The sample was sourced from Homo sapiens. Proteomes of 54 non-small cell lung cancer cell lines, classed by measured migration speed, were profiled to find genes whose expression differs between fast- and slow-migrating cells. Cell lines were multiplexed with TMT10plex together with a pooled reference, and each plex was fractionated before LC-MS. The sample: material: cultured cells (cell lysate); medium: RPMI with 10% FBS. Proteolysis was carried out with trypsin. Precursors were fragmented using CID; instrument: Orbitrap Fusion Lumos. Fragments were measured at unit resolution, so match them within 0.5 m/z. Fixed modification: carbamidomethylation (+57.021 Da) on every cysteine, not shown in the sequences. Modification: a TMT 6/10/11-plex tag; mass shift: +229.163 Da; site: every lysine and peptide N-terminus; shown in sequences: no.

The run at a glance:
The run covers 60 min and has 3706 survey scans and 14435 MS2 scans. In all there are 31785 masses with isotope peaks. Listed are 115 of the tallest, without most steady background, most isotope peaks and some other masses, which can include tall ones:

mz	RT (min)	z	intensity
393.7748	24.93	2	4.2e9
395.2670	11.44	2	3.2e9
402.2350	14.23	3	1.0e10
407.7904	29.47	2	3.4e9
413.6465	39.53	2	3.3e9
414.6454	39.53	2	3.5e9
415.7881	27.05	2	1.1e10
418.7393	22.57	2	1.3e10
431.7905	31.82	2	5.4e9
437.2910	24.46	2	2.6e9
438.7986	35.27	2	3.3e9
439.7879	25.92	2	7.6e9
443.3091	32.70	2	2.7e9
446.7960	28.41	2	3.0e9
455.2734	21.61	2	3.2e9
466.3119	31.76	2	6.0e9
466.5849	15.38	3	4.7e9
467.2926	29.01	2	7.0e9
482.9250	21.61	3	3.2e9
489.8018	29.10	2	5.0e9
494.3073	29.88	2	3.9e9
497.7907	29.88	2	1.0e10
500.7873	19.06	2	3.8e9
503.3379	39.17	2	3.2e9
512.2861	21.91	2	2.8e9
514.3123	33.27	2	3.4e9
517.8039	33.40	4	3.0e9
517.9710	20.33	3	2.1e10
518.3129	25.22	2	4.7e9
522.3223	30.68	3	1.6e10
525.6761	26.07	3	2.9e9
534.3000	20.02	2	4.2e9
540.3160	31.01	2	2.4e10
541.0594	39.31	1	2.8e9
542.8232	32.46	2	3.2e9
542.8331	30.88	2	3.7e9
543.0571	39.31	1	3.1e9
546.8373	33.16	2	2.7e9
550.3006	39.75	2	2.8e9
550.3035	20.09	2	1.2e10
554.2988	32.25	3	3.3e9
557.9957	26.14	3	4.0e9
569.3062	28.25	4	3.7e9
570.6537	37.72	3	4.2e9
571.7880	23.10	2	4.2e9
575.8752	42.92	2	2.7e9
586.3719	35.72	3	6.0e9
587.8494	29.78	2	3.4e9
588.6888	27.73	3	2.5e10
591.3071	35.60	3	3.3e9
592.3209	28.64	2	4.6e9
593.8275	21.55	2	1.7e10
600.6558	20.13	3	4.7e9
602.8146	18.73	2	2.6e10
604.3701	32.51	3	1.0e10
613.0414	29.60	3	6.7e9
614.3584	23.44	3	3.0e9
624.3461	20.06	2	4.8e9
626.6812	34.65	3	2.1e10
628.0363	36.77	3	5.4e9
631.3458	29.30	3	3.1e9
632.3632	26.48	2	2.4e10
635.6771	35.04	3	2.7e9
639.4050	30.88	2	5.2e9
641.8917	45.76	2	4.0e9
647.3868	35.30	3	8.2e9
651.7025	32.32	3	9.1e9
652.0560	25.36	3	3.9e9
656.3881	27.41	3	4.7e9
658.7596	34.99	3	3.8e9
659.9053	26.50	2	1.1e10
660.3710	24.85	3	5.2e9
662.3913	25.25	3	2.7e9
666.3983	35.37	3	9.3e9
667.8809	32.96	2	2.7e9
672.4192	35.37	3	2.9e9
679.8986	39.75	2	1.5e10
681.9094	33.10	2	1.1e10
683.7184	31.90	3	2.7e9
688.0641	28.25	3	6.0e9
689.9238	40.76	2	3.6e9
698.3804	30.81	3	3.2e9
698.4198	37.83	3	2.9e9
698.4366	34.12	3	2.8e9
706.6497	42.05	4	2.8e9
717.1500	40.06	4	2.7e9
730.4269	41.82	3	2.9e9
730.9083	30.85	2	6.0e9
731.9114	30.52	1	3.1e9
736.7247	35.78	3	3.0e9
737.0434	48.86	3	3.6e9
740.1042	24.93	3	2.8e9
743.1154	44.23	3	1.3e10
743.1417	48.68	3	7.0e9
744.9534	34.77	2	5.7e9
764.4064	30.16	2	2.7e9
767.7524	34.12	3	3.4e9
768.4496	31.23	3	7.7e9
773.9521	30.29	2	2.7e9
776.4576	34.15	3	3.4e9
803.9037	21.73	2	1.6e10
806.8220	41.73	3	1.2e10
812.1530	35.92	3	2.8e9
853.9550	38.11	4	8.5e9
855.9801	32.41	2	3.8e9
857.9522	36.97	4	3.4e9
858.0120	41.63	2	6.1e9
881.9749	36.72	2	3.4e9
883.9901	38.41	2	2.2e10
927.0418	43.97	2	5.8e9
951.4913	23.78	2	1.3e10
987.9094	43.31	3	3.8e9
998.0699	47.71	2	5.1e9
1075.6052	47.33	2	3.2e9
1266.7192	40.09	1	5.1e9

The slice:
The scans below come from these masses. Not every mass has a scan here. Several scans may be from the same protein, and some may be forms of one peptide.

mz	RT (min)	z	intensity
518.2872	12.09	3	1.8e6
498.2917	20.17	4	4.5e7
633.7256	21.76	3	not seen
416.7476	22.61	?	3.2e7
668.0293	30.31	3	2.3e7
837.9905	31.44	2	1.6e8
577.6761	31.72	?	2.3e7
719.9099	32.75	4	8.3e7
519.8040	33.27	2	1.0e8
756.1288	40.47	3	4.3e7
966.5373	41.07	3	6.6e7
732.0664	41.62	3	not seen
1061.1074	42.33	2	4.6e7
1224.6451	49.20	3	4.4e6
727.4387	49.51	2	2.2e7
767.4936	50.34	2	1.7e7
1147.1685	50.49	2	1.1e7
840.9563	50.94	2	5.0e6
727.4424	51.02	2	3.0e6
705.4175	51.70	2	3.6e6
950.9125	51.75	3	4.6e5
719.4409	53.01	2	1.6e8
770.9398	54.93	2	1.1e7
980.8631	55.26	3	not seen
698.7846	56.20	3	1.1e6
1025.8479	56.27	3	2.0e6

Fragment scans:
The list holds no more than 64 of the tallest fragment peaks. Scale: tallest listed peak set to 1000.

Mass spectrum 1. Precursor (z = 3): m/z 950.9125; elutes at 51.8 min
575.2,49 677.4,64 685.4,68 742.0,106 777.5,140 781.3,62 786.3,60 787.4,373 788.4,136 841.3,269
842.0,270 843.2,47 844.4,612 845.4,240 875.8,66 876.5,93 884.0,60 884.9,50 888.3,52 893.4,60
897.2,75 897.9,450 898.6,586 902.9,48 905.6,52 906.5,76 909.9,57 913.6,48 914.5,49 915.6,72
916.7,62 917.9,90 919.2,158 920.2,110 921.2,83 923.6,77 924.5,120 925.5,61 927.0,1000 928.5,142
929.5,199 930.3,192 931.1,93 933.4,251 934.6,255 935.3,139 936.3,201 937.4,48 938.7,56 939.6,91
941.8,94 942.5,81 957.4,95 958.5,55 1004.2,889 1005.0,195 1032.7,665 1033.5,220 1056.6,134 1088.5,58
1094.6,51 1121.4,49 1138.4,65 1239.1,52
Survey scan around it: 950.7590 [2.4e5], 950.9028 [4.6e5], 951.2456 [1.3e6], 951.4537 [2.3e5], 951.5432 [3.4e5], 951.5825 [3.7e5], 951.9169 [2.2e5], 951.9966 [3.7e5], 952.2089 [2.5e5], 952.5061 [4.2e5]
Candidates: {"LVKPCALEIAQIVLGPDAQK": "firm"}
Protein: Protein FAM200C (FAM200C, Q8IZ13)
What each peak is:
  1004.2 b14 2+
  1032.7 b15 2+
  844.4 y6
  897.9 y15 2+ or b12 2+
  787.4 y5
  841.3 b11 2+
  845.4 y6 iso1
  777.5 b10 2+
  788.4 y5 iso1
  1056.6 y8 or b5
  957.4 y7
  958.5 y7 iso1
  575.2 y3

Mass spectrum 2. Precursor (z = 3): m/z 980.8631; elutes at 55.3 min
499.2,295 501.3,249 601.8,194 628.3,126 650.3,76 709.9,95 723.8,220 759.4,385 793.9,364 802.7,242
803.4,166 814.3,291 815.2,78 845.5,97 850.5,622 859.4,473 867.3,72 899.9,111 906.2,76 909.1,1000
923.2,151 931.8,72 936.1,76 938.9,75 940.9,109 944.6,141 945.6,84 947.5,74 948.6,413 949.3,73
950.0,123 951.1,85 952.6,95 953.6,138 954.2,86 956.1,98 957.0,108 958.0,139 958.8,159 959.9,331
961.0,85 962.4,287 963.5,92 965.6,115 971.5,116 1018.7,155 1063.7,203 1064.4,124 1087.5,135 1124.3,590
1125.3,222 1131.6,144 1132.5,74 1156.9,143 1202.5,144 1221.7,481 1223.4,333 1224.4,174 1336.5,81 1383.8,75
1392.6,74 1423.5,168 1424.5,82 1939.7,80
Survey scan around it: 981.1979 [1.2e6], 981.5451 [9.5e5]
Candidates: {"GKELDSNPFASLVFYWEPLNR": "firm"}
Protein: Pyridoxine-5'-phosphate oxidase (PNPO, Q9NVS9)
What each peak is:
  909.1 b13 2+
  850.5 b12-H2O 2+
  1124.3 y8
  1221.7 b17 2+
  859.4 b12 2+
  759.4 b10 2+
  793.9 b11-H2O 2+
  1223.4 y9
  499.2 y4
  814.3 y6
  501.3 b5 2+
  802.7 b11 2+
  1125.3 y8 iso1
  723.8 b9 2+
  601.8 b7 2+
  1224.4 y9 iso1
  1423.5 y11
  1202.5 b7
  1156.9 b16 2+
  628.3 y5
  1064.4 b15 2+
  899.9 b13-H2O 2+
  1424.5 y11 iso1
  1336.5 y10
  1939.7 y16
  815.2 y6 iso1
  650.3 b8 2+
  1383.8 b20 2+

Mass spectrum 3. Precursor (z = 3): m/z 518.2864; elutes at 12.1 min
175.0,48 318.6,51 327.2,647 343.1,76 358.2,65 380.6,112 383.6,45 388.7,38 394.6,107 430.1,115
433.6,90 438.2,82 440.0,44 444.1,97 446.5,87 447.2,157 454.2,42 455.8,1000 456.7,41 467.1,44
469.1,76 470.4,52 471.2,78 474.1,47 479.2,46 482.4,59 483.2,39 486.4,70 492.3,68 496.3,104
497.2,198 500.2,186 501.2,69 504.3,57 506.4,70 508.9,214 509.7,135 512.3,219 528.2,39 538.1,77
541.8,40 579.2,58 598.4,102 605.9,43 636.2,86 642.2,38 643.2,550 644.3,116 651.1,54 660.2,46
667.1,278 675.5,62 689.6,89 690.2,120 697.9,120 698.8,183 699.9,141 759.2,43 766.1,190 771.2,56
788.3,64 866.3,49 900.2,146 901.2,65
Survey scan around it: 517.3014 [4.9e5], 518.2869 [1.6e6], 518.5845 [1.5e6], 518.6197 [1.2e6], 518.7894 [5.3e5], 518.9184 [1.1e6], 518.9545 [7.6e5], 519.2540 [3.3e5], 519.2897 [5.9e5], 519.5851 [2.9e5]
Candidates: {"QIGDQEGPRPAR": "good"}
Protein: Fas-binding factor 1 (FBF1, Q8TES7)
What each peak is:
  455.8 y8 2+
  327.2 y6 2+
  643.2 b4
  512.3 precursor-H2O 3+
  690.2 b11 2+
  644.3 b4 iso1
  598.4 y11 2+
  471.2 b2
  343.1 y3
  358.2 b1
  175.0 y1
  479.2 b7 2+
  605.9 b9 2+
  541.8 y10 2+

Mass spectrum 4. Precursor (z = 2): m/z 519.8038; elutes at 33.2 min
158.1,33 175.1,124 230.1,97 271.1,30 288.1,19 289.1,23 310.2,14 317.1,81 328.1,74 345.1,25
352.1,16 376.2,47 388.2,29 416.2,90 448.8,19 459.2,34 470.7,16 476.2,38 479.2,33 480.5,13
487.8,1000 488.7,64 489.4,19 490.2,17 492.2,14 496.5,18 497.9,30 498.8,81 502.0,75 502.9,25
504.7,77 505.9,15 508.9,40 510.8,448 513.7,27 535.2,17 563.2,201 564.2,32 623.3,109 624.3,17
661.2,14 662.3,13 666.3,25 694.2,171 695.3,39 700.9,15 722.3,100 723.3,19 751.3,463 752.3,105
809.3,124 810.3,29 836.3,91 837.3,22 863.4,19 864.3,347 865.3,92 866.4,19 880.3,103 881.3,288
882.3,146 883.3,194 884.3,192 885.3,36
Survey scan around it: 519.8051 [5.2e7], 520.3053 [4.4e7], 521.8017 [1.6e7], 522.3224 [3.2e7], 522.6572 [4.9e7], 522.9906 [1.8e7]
Candidates: {"SVFMGLR": "firm"}
Protein: DNA-binding protein RFX2 (RFX2, P48378) (or a close relative)
What each peak is:
  751.3 b5
  510.8 precursor-H2O 2+
  864.3 b6
  563.2 b3
  694.2 b4
  175.1 y1
  623.3 y5
  752.3 b5 iso1
  722.3 y6
  865.3 b6 iso1
  416.2 b2
  317.1 b1
  328.1 y3-NH3
  695.3 b4 iso1
  476.2 y4
  459.2 y4-NH3
  158.1 y1-NH3
  564.2 b3 iso1
  271.1 y2-NH3
  388.2 a2
  666.3 a4
  345.1 y3
  289.1 a1
  288.1 y2
  624.3 y5 iso1

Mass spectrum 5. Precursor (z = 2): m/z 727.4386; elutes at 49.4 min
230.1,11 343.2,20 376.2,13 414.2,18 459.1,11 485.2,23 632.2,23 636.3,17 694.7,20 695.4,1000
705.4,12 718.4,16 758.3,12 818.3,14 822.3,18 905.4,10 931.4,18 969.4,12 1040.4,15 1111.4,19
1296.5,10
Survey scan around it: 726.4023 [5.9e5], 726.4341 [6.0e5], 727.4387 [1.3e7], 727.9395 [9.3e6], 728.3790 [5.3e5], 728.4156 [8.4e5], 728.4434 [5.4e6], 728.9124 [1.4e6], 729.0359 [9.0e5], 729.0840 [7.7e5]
Candidates: {"LAAFWLM(ox)K": "good"}
Protein: Regulator of microtubule dynamics protein 1 (RMDN1, Q96DB5)
What each peak is:
  485.2 b3
  632.2 b4
  414.2 b2
  931.4 b6
  636.3 y3
  818.3 b5
  376.2 y1

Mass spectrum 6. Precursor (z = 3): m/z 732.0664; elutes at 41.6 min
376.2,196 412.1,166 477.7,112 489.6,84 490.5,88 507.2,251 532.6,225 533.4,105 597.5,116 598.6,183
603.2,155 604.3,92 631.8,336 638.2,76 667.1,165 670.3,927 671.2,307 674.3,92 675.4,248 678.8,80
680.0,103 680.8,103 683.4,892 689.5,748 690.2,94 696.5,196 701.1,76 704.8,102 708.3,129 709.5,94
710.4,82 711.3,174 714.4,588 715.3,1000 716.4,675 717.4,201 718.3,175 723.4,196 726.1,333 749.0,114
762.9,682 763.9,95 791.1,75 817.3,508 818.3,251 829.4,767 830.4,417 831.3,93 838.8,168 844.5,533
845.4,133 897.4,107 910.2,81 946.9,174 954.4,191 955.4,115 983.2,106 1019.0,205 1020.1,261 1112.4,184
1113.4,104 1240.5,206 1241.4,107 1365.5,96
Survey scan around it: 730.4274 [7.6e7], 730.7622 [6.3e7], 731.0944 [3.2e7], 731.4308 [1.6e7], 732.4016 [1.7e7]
Candidates: {"MELIIPGEQHFYMK": "firm"}
Protein: Pleckstrin homology domain-containing family A member 3 (PLEKHA3, Q9HB20)
What each peak is:
  670.3 y3
  683.4 y9 2+
  829.4 b5
  689.5 b10 2+
  762.9 b11 2+
  844.5 b12 2+
  817.3 y4
  830.4 b5 iso1
  726.1 precursor-H2O 3+
  671.2 y3 iso1
  507.2 y2
  818.3 y4 iso1
  1240.5 b9
  376.2 y1
  954.4 y5
  1112.4 b8
  603.2 b3
  955.4 y5 iso1
  477.7 y5 2+
  1241.4 b9 iso1
  1113.4 b8 iso1
  1365.5 y9
  674.3 y9-H2O 2+
  910.2 b13 2+

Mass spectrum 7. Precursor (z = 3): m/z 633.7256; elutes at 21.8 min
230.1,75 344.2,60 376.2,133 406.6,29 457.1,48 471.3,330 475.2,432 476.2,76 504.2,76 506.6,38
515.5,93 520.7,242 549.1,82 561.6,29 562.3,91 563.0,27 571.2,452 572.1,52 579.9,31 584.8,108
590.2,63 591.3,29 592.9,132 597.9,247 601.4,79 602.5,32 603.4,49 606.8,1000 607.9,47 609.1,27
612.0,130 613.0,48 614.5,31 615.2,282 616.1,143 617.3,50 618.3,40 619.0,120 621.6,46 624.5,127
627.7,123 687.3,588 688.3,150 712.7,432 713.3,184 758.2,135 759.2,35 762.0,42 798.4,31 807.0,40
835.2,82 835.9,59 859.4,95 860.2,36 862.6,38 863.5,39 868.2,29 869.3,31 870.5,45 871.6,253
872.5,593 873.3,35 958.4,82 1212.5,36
Candidates: {"GPKAEVTAPDVK": "firm"}
Protein: Protein AHNAK2 (AHNAK2, Q8IVF2)
What each peak is:
  606.8 b8 2+
  687.3 y4
  571.2 b7 2+
  475.2 y2
  712.7 b10 2+
  471.3 b5 2+
  597.9 b8-H2O 2+
  520.7 b6 2+
  688.3 y4 iso1
  758.2 y5 or y10 2+
  376.2 y1
  627.7 precursor-H2O 3+
  859.4 y6
  562.3 b7-H2O 2+
  958.4 y7
  476.2 y2 iso1
  590.2 y3
  344.2 y4 2+
  807.0 y11 2+
  1212.5 b8
  860.2 y6 iso1
  579.9 y9 2+
  591.3 y3 iso1
  406.6 b4 2+

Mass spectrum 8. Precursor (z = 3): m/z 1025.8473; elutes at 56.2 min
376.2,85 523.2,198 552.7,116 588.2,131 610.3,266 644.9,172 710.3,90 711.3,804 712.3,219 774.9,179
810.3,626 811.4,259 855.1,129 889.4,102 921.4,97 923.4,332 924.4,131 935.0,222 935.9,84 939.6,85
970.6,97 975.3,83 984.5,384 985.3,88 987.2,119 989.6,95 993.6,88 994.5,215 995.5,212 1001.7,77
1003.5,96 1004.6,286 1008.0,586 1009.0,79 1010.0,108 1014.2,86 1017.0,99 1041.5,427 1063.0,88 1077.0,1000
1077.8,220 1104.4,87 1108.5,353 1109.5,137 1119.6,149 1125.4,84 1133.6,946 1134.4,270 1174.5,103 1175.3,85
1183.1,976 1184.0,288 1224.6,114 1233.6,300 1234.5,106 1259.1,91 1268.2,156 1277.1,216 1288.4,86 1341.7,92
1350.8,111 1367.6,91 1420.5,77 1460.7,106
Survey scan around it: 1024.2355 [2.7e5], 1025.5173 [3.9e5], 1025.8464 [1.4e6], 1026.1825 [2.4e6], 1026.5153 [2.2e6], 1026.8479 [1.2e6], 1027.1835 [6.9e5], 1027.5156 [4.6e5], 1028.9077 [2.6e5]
Candidates: {"RECNSVEALMECCVNALVTSFK": "firm"}
Protein: Cullin-5 (CUL5, Q93034)
What each peak is:
  1077.0 b16 2+
  1183.1 b18 2+
  1133.6 b17 2+
  711.3 y4
  810.3 y5
  1041.5 b15 2+
  984.5 b14 2+
  1108.5 y8
  923.4 y6
  1233.6 b19 2+
  610.3 y3
  811.4 y5 iso1
  935.0 b13 2+
  712.3 y4 iso1
  1277.1 b20 2+
  994.5 y7
  523.2 y2
  774.9 b11 2+
  644.9 b9 2+
  1109.5 y8 iso1
  924.4 y6 iso1
  588.2 b8 2+
  855.1 b12 2+
  552.7 b7 2+
  1224.6 b19-H2O 2+
  1350.8 b21 2+
  1341.7 b21-H2O 2+
  1367.6 y10
  710.3 b10 2+
  1104.4 b7
  1288.4 b9
  376.2 y1
  975.3 b6

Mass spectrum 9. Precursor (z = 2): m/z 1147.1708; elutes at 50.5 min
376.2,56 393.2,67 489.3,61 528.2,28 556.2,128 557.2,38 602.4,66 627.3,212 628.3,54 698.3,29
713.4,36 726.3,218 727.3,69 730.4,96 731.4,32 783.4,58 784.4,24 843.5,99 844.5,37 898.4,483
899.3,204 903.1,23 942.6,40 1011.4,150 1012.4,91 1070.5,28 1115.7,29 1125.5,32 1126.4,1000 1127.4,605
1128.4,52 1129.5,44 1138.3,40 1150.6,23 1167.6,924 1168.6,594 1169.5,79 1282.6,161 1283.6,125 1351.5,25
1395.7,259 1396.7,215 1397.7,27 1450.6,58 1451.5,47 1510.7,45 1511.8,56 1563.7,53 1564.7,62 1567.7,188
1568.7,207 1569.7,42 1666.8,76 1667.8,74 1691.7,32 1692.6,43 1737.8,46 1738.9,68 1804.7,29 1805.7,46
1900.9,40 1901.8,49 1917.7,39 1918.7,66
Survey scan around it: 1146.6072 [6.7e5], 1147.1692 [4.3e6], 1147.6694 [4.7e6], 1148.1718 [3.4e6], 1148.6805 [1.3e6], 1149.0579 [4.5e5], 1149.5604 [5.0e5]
Candidates: {"YYAVGDIDPQVIQLLK": "firm"}
Protein: PAX-interacting protein 1 (PAXIP1, Q6ZW49)
What each peak is:
  1126.4 b8
  1167.6 y8
  1127.4 b8 iso1
  1168.6 y8 iso1
  898.4 b6
  1395.7 y10
  726.3 b4
  1396.7 y10 iso1
  627.3 b3
  1568.7 y12 iso1
  899.3 b6 iso1
  1567.7 y12
  1282.6 y9
  1011.4 b7
  556.2 b2
  1283.6 y9 iso1
  843.5 y5
  730.4 y4
  1012.4 b7 iso1
  1666.8 y13
  1667.8 y13 iso1
  727.3 b4 iso1
  393.2 b1
  602.4 y3
  1564.7 b12 iso1
  489.3 y2
  783.4 b5
  1450.6 b11
  376.2 y1
  628.3 b3 iso1
  1563.7 b12
  1451.5 b11 iso1
  1737.8 y14
  1510.7 y11
  942.6 y6
  557.2 b2 iso1
  844.5 y5 iso1
  713.4 y4-NH3
  1691.7 b13
  731.4 y4 iso1
  1070.5 y7
  528.2 a2
  1351.5 b10
  1150.6 y8-NH3

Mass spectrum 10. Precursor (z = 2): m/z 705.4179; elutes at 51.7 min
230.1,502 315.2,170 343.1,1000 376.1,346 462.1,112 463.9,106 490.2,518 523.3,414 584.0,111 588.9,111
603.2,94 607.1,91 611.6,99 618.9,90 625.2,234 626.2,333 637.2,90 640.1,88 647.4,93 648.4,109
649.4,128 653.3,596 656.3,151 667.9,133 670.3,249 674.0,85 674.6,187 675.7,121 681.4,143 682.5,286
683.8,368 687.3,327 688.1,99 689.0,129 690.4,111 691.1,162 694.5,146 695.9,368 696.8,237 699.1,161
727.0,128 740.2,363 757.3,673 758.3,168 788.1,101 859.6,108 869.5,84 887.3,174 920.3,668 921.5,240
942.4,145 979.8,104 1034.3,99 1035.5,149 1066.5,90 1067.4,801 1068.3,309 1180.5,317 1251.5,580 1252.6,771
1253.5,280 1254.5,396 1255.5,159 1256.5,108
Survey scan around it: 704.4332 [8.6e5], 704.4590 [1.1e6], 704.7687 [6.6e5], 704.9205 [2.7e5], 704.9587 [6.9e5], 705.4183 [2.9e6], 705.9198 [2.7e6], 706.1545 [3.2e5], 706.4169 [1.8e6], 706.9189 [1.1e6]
Candidates: {"LFYSFFK": "firm"}
Protein: U6 snRNA-associated Sm-like protein LSm2 (LSM2, Q9Y333)
What each peak is:
  343.1 b1
  1067.4 y6
  757.3 y4
  920.3 y5
  653.3 b3
  490.2 b2
  523.3 y2
  740.2 b4
  376.1 y1
  1068.3 y6 iso1
  670.3 y3
  921.5 y5 iso1
  625.2 a3
  887.3 b5
  315.2 a1
  758.3 y4 iso1
  462.1 a2
  1034.3 b6

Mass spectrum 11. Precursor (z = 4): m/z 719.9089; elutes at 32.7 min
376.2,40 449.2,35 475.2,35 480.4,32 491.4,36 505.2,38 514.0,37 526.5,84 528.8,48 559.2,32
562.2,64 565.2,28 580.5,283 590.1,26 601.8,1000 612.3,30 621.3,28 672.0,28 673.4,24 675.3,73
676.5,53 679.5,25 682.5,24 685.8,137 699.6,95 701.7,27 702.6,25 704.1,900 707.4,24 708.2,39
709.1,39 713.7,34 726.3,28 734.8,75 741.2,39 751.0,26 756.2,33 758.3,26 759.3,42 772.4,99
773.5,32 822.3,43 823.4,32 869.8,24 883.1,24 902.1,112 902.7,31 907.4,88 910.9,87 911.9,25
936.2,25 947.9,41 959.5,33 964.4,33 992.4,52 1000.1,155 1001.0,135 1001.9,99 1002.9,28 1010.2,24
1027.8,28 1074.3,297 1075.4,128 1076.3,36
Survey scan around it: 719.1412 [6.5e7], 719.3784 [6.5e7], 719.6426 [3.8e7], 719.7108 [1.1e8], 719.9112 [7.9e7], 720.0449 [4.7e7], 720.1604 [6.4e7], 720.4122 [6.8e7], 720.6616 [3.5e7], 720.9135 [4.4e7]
Candidates: {"LTDISVTDPEKYPHM(ox)LSVK": "firm"}
Protein: U6 snRNA-associated Sm-like protein LSm2 (LSM2, Q9Y333)
What each peak is:
  601.8 y11 3+
  1074.3 b8
  685.8 b14 3+
  1075.4 b8 iso1
  902.1 y11 2+ or b12-H2O 2+
  772.4 b16 3+
  910.9 b12 2+
  526.5 y9 3+
  675.3 y4
  562.2 y3
  822.3 y5
  759.3 b5
  376.2 y1
  475.2 y2
  559.2 b3

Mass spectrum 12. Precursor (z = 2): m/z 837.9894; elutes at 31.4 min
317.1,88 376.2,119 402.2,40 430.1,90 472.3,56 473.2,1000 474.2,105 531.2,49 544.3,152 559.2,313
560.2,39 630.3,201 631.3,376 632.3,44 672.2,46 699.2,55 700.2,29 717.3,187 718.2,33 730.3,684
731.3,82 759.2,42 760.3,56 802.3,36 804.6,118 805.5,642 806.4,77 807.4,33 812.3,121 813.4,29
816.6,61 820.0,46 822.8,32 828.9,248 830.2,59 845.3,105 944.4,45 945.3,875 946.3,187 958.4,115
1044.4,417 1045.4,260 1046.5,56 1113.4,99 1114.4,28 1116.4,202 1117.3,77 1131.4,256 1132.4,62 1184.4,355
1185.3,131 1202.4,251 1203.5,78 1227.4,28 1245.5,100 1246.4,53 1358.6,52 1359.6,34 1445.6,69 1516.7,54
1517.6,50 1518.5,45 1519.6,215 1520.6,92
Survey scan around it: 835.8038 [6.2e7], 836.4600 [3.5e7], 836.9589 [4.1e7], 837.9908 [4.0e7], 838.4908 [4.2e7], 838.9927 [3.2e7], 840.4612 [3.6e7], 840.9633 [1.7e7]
Candidates: {"SIEASLDVSAPK": "firm"}
Protein: Protein AHNAK2 (AHNAK2, Q8IVF2)
What each peak is:
  473.2 y2
  945.3 b7
  730.3 y5
  1044.4 b8
  631.3 y4
  1184.4 b10-H2O
  559.2 b3
  1131.4 b9
  1202.4 b10
  828.9 precursor-H2O 2+
  1116.4 y9
  630.3 b4
  946.3 b7 iso1
  717.3 b5
  544.3 y3
  1185.3 b10-H2O iso1
  812.3 b6-H2O
  376.2 y1
  958.4 y7
  845.3 y6
  474.2 y2 iso1
  1245.5 y10
  1113.4 b9-H2O
  430.1 b2
  317.1 b1
  731.3 y5 iso1
  1203.5 b10 iso1
  1117.3 y9 iso1
  1132.4 b9 iso1
  830.2 b6
  699.2 b5-H2O
  1246.4 y10 iso1
  1358.6 y11
  531.2 a3
  632.3 y4 iso1
  402.2 a2
  560.2 b3 iso1
  802.3 a6
  1359.6 y11 iso1
  718.2 b5 iso1
  1114.4 b9-H2O iso1
  1227.4 y10-H2O

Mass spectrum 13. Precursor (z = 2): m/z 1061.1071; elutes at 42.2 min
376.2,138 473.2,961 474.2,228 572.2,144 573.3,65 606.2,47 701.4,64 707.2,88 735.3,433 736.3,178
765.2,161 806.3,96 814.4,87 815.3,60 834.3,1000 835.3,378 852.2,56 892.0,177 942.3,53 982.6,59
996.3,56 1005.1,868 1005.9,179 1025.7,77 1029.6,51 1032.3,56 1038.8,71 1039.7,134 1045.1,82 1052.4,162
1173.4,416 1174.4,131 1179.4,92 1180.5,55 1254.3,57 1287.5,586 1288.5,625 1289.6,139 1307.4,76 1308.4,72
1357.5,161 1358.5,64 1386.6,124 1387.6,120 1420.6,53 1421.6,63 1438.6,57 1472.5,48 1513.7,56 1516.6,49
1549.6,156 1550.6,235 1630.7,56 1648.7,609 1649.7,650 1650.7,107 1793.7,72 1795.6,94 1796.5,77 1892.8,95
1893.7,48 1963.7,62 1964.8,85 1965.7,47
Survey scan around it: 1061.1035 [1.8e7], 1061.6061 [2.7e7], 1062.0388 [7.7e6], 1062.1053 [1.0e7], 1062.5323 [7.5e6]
Candidates: {"VYNEVPTFQLEVPK": "firm"}
Protein: DnaJ homolog subfamily C member 13 (DNAJC13, O75165)
What each peak is:
  834.3 b5
  473.2 y2
  1649.7 b12 iso1
  1648.7 b12
  1287.5 y9
  735.3 b4
  1173.4 y8-NH3
  835.3 b5 iso1
  736.3 b4 iso1
  1549.6 b11
  572.2 y3
  376.2 y1
  1174.4 y8-NH3 iso1
  1386.6 y10
  1387.6 y10 iso1
  806.3 a5
  1179.4 b8
  707.2 a4
  814.4 y5
  1307.4 b9
  1308.4 b9 iso1
  573.3 y3 iso1
  701.4 y4
  1032.3 b7
  1630.7 b12-H2O
  1180.5 b8 iso1
  1420.6 b10
  942.3 y6
  606.2 b3

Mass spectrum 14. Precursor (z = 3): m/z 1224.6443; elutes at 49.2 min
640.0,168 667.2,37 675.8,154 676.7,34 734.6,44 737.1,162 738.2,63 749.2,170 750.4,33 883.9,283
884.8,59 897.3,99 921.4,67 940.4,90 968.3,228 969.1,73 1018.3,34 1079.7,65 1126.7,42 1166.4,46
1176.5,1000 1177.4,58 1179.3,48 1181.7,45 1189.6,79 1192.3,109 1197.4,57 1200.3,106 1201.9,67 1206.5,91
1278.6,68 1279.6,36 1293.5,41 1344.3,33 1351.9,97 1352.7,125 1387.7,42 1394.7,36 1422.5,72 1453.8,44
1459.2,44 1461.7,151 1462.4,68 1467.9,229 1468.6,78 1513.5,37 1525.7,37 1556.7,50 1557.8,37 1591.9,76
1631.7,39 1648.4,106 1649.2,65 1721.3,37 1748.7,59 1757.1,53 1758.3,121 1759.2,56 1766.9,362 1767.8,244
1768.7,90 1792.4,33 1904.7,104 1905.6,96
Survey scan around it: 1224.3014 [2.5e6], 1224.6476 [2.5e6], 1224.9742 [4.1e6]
Candidates: {"YQTDCAPNNGYFMIPLYDKGDFILK as its M+1 isotope": "firm"}
Protein: BOS complex subunit NOMO1 (NOMO1, Q15155) (or a close relative)
What each peak is:
  1766.9 y11
  883.9 y11 2+
  1767.8 y11 iso1
  1467.9 y21 2+
  968.3 b6
  749.2 y4
  640.0 y7 2+
  737.1 b4
  675.8 b10 2+
  1461.7 b21 2+
  1352.7 y19 2+
  1648.4 b24 2+
  1904.7 b14
  897.3 b5
  1905.6 b14 iso1
  940.4 y12 2+
  1189.6 y16 2+
  1591.9 b23 2+
  969.1 b6 iso1
  1278.6 y7
  921.4 y6
  1079.7 y14 2+
  738.2 b4 iso1
  1556.7 y9
  1179.3 b8
  1387.7 y20 2+
  1293.5 b9
  1557.8 y9 iso1
  1513.5 b11
  1279.6 y7 iso1
  750.4 y4 iso1

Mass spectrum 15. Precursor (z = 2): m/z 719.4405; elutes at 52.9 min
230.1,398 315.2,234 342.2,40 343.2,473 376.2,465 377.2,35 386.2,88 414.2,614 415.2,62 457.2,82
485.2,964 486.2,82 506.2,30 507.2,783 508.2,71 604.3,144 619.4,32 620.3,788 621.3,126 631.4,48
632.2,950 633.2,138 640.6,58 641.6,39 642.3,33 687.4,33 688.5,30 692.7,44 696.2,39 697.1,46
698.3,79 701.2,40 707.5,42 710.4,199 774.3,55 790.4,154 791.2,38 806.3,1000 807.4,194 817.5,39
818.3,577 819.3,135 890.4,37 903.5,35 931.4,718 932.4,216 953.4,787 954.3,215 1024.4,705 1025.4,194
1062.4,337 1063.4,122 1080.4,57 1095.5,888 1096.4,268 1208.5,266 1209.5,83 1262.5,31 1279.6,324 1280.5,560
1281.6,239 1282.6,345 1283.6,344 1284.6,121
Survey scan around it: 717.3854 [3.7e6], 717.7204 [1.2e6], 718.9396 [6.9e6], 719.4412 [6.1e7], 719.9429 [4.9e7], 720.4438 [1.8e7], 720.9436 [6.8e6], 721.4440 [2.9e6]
Compared with scan 5, this peptide measures about 16.00 Da lighter. Shared peaks include that scan's b2, b3, b4, b5, b6 and y1. Shifted by that mass: that scan's y3 to 620.3.
Candidates: {"LAAFWLMK": "firm"}
Protein: Regulator of microtubule dynamics protein 1 (RMDN1, Q96DB5)
What each peak is:
  806.3 y4
  485.2 b3
  632.2 b4
  1095.5 y7
  620.3 y3
  953.4 y5
  507.2 y2
  931.4 b6
  1024.4 y6
  414.2 b2
  818.3 b5
  343.2 b1
  376.2 y1
  1062.4 b7
  1096.4 y7 iso1
  315.2 a1
  932.4 b6 iso1
  954.3 y5 iso1
  710.4 precursor-H2O 2+
  807.4 y4 iso1
  1025.4 y6 iso1
  790.4 a5
  604.3 a4
  633.2 b4 iso1
  819.3 b5 iso1
  621.3 y3 iso1
  1063.4 b7 iso1
  386.2 a2
  486.2 b3 iso1
  457.2 a3
  508.2 y2 iso1
  415.2 b2 iso1
  377.2 y1 iso1
  903.5 a6

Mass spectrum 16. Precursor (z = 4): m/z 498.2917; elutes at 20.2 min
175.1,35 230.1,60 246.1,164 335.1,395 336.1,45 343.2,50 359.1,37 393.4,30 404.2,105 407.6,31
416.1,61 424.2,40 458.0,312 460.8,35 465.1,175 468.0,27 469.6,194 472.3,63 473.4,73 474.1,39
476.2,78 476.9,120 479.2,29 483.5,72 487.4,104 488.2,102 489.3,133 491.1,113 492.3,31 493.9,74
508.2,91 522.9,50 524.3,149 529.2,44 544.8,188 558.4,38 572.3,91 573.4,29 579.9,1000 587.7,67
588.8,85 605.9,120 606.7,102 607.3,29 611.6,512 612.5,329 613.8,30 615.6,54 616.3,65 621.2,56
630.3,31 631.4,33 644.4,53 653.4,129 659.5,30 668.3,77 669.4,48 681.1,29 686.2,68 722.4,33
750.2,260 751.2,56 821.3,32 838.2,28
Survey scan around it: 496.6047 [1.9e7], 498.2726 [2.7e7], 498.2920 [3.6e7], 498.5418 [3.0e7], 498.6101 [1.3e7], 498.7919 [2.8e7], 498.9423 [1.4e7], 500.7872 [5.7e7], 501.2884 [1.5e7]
Candidates: no reliable match

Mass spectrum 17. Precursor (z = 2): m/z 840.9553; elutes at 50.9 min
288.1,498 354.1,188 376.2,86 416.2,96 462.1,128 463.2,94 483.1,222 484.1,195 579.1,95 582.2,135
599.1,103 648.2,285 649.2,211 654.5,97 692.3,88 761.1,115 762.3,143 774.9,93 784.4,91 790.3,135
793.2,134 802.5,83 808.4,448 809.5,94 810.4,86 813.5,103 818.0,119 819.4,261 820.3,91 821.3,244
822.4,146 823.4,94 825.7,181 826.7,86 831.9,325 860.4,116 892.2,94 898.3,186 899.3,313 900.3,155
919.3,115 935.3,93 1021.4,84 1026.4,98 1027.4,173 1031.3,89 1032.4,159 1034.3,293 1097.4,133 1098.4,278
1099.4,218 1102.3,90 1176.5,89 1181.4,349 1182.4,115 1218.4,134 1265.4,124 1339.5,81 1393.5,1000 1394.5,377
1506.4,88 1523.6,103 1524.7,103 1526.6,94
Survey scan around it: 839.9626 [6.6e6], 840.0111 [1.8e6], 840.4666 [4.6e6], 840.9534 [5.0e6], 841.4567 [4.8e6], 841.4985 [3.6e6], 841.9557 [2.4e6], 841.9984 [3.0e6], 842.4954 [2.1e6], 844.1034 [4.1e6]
Candidates: {"WYLENVFPDLR": "firm"}
Protein: Polypeptide N-acetylgalactosaminyltransferase 5 (GALNT5, Q7Z7M9)
What each peak is:
  1393.5 b9
  288.1 y2
  1394.5 b9 iso1
  1181.4 b7
  831.9 precursor-H2O 2+
  1034.3 b6
  821.3 b4
  483.1 y4-NH3
  822.4 b4 iso1
  1265.4 y10
  860.4 y7
  1182.4 b7 iso1
  416.2 b1
  579.1 b2
  935.3 b5
  1102.3 y9
  692.3 b3

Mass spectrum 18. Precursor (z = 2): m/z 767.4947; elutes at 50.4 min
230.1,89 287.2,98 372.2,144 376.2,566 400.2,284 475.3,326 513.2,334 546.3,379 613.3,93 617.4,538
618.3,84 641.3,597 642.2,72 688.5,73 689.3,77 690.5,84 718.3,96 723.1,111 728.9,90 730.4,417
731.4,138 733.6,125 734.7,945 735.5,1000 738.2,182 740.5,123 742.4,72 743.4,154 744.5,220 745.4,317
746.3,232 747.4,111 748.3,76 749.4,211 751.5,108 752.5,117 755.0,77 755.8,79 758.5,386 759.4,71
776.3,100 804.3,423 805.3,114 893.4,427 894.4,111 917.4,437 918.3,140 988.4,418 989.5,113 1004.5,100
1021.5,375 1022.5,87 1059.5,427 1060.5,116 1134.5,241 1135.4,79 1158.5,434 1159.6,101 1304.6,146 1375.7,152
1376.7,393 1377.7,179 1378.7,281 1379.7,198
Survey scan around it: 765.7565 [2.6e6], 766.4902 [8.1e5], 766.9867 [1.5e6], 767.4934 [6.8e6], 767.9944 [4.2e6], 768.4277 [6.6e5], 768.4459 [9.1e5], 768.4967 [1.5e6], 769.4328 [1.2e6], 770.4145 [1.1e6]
Candidates: {"GLLQYLAAVK": "firm"}
Protein: Cytosolic carboxypeptidase 1 (AGTPBP1, Q9UPW5)
What each peak is:
  641.3 b4
  376.2 y1
  617.4 y4
  917.4 b6
  1158.5 b9
  893.4 y6
  1059.5 b8
  804.3 b5
  988.4 b7
  730.4 y5
  758.5 precursor-H2O 2+
  546.3 y3
  1021.5 y7
  513.2 b3
  475.3 y2
  400.2 b2
  1134.5 y8
  372.2 a2
  918.3 b6 iso1
  731.4 y5 iso1
  1060.5 b8 iso1
  805.3 b5 iso1
  989.5 b7 iso1
  894.4 y6 iso1
  1159.6 b9 iso1
  1004.5 y7-NH3
  776.3 a5
  287.2 b1
  613.3 a4
  1022.5 y7 iso1
  618.3 y4 iso1
  1135.4 y8 iso1
  642.2 b4 iso1

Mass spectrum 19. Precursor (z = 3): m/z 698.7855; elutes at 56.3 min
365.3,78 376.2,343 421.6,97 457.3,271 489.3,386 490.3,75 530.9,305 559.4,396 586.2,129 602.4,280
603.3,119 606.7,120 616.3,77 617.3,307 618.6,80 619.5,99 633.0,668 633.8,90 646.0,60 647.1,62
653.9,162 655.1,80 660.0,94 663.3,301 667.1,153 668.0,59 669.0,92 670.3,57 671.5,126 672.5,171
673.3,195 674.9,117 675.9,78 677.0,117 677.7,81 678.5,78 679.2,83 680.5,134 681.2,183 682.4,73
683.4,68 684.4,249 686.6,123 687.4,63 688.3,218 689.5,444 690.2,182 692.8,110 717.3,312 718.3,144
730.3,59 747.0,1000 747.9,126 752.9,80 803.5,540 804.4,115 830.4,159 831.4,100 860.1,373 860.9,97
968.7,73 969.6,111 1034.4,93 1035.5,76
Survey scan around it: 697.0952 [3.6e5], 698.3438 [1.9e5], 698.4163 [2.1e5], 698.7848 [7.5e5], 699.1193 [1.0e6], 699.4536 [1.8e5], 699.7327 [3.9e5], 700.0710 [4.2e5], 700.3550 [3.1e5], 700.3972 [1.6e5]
Candidates: {"KAALAFGFLDLLK": "firm"}
Protein: Integrator complex subunit 14 (INTS14, Q96SY0)
What each peak is:
  747.0 b10 2+
  633.0 b8 2+
  803.5 b11 2+
  689.5 b9 2+
  559.4 b7 2+ or a1
  489.3 y2
  860.1 b12 2+
  376.2 y1
  717.3 y4
  530.9 b6 2+
  602.4 y3
  457.3 b5 2+
  830.4 y5
  718.3 y4 iso1
  680.5 b9-H2O 2+
  603.3 y3 iso1
  692.8 precursor-H2O 3+
  831.4 y5 iso1
  1034.4 y7
  365.3 b3 2+
  1035.5 y7 iso1
  490.3 y2 iso1

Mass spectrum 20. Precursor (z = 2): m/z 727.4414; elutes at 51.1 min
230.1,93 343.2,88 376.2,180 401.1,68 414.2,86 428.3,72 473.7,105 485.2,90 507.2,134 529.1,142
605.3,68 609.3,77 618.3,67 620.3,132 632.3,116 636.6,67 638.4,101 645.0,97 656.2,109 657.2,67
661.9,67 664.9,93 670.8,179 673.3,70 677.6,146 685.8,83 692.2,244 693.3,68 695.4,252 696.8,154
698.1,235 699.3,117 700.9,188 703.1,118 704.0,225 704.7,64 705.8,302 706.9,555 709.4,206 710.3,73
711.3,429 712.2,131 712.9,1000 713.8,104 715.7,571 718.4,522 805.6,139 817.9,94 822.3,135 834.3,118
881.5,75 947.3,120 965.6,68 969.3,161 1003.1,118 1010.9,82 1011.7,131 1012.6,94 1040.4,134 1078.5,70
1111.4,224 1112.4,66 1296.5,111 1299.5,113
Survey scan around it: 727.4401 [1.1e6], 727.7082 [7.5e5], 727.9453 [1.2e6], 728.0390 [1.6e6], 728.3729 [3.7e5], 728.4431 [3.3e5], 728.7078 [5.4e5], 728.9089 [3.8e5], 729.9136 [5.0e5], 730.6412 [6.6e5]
Same precursor as scan 5, but 2 min later. A modification may sit on another residue here, which would move the fragments between the two sites. Shared peaks include that scan's b2, b3, b4 and y1.
Candidates: {"LAAFW(ox)LMK": "good", "LAAFWLM(ox)K": "speculative"}
Protein: Regulator of microtubule dynamics protein 1 (RMDN1, Q96DB5)
What each peak is for the first candidate:
  718.4 precursor-H2O 2+
  1111.4 y7
  376.2 y1
  969.3 y5
  822.3 y4
  507.2 y2
  1040.4 y6
  620.3 y3
  947.3 b6
  834.3 b5
  632.3 b4
  485.2 b3
  343.2 b1
  414.2 b2
  1078.5 b7
  1112.4 y7 iso1

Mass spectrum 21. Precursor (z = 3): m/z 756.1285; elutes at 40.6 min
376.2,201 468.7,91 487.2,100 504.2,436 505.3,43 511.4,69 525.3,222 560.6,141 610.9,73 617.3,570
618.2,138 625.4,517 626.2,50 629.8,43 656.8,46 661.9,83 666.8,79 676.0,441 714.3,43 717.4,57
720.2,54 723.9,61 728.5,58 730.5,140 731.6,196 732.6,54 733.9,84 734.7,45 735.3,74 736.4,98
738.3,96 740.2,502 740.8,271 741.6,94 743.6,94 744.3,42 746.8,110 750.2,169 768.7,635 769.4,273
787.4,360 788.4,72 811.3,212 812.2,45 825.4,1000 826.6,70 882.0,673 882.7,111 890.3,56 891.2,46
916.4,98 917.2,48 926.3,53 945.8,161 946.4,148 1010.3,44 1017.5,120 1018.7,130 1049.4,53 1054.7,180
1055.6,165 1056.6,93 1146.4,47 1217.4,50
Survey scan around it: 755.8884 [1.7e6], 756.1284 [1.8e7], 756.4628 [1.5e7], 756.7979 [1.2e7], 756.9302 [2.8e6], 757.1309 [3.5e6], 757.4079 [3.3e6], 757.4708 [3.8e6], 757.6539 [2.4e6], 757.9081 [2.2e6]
Candidates: {"YKSVLAETEGILQK": "firm"}
Protein: Kinectin (KTN1, Q86UP2)
What each peak is:
  825.4 b11 2+
  882.0 b12 2+
  768.7 b10 2+
  617.3 y3
  625.4 b7 2+
  740.2 b9 2+
  676.0 b8 2+
  504.2 y2
  787.4 y5
  525.3 b5 2+
  376.2 y1
  945.8 b13 2+
  730.5 y4
  618.2 y3 iso1
  1017.5 y7
  487.2 y2-NH3
  916.4 y6
  468.7 b4 2+
  666.8 b8-H2O 2+
  788.4 y5 iso1
  1049.4 b5
  917.2 y6 iso1
  1146.4 y8
  656.8 y10-H2O 2+
  505.3 y2 iso1

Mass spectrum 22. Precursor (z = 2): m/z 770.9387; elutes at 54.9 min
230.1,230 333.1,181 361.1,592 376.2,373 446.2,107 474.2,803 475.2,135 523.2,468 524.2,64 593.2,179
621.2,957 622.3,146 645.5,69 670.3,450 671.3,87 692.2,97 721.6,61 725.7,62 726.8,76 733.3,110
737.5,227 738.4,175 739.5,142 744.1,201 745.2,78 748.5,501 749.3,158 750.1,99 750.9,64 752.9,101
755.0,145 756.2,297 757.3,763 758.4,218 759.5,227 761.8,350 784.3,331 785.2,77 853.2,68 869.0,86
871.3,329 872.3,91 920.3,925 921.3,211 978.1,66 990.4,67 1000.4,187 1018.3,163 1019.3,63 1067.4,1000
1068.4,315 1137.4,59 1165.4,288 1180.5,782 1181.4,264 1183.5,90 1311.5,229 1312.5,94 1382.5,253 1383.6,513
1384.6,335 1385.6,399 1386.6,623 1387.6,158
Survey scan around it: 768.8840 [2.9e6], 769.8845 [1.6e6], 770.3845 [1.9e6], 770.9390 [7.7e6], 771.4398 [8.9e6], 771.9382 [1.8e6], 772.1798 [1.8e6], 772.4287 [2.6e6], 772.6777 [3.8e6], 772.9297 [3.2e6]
Compared with scan 10, the neutral mass is about 131.04 Da heavier. Shared peaks include that scan's y1, y2, y3, y4, y5 and y6. Shifted by that mass: scan 10's b1 to 474.2 (b2 here), b2 to 621.2 (b3 here), b3 to 784.3 (b4 here), b4 to 871.3 (b5 here), b5 to 1018.3 (b6 here).
Candidates: {"MLFYSFFK": "firm"}
Protein: U6 snRNA-associated Sm-like protein LSm2 (LSM2, Q9Y333)
What each peak is:
  1067.4 y6
  621.2 b3
  920.3 y5
  474.2 b2
  1180.5 y7
  757.3 y4
  361.1 b1
  523.2 y2
  670.3 y3
  376.2 y1
  761.8 precursor-H2O 2+
  784.3 b4
  871.3 b5
  1068.4 y6 iso1
  1165.4 b7
  1181.4 y7 iso1
  758.4 y4 iso1
  921.3 y5 iso1
  1000.4 b6-H2O
  333.1 a1
  593.2 a3
  1018.3 b6
  622.3 b3 iso1
  475.2 b2 iso1
  446.2 a2
  872.3 b5 iso1
  671.3 y3 iso1
  785.2 b4 iso1
  853.2 b5-H2O
  990.4 a6
  524.2 y2 iso1
  1019.3 b6 iso1
  1137.4 a7

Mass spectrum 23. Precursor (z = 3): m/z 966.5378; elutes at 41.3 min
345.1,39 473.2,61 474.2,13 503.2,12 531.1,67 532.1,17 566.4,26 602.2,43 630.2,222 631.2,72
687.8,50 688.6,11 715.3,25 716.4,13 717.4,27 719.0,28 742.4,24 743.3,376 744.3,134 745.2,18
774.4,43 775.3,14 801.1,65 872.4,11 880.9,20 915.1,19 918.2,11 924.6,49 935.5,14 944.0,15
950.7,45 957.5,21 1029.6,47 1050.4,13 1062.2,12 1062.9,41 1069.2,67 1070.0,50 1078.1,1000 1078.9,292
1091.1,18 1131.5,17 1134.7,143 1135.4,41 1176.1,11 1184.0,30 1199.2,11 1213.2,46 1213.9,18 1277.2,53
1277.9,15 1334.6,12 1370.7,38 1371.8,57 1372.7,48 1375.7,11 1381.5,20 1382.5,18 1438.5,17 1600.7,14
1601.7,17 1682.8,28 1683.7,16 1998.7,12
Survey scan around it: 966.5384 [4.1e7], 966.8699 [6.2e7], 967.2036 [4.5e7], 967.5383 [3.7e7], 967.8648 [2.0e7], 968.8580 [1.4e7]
Candidates: {"DWVIPPISCPENEKGPFPK": "firm"}
Protein: Cadherin-1 (CDH1, P12830)
What each peak is:
  1078.1 y15 2+
  743.3 b4
  630.2 b3
  1134.7 y16 2+
  744.3 b4 iso1
  631.2 b3 iso1
  531.1 b2
  1069.2 y15-H2O 2+
  801.1 y10 2+
  473.2 y2
  1277.2 y18 2+
  687.8 y8 2+
  924.6 y12 2+
  1029.6 y14 2+
  1213.2 b17 2+
  774.4 y5
  1062.9 b14 2+
  345.1 b1
  1184.0 y17 2+
  719.0 y15 3+
  717.4 y4
  566.4 y6 2+
  715.3 a4
  880.9 y11 2+
  532.1 b2 iso1
  775.3 y5 iso1
  474.2 y2 iso1

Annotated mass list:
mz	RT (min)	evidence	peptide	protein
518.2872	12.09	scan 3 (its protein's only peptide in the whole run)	QIGDQEGPRPAR	FBF1 (rests on one peptide)
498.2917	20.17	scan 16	unassigned	-
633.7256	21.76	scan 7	GPKAEVTAPDVK	AHNAK2
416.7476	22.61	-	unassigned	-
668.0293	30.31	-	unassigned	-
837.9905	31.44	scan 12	SIEASLDVSAPK	AHNAK2
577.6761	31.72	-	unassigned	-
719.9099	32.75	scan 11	LTDISVTDPEKYPHM(ox)LSVK	LSM2
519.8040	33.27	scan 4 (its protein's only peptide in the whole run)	SVFMGLR	RFX2 (or a close relative) (rests on one peptide)
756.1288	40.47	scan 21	YKSVLAETEGILQK	KTN1
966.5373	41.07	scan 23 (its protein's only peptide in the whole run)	DWVIPPISCPENEKGPFPK	CDH1 (rests on one peptide)
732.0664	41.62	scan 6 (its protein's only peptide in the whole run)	MELIIPGEQHFYMK	PLEKHA3 (rests on one peptide)
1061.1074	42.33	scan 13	VYNEVPTFQLEVPK	DNAJC13
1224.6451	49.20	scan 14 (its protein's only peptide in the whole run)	YQTDCAPNNGYFMIPLYDKGDFILK as its M+1 isotope	NOMO1 (or a close relative) (rests on one peptide)
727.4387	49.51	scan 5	LAAFWLM(ox)K	RMDN1
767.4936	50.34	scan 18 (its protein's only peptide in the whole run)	GLLQYLAAVK	AGTPBP1 (rests on one peptide)
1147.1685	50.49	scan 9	YYAVGDIDPQVIQLLK	PAXIP1
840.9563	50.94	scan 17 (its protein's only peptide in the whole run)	WYLENVFPDLR	GALNT5 (rests on one peptide)
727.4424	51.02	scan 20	LAAFW(ox)LMK (site uncertain)	RMDN1
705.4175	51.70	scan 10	LFYSFFK	LSM2
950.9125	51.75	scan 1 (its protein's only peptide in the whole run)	LVKPCALEIAQIVLGPDAQK	FAM200C (rests on one peptide)
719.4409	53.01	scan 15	LAAFWLMK	RMDN1
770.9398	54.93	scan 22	MLFYSFFK	LSM2
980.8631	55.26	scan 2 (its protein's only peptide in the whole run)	GKELDSNPFASLVFYWEPLNR	PNPO (rests on one peptide)
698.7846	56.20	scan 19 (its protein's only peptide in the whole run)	KAALAFGFLDLLK	INTS14 (rests on one peptide)
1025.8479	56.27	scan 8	RECNSVEALMECCVNALVTSFK	CUL5

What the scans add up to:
- Scans 7 and 12: 2 peptides of Protein AHNAK2 (AHNAK2, Q8IVF2). These scans cover residues 782-793 and 3491-3502 of its 5795 residues.
- Scans 10, 11 and 22: 3 peptides of U6 snRNA-associated Sm-like protein LSm2 (LSM2, Q9Y333). These scans cover residues 1-8 and 40-58 of its 95 residues.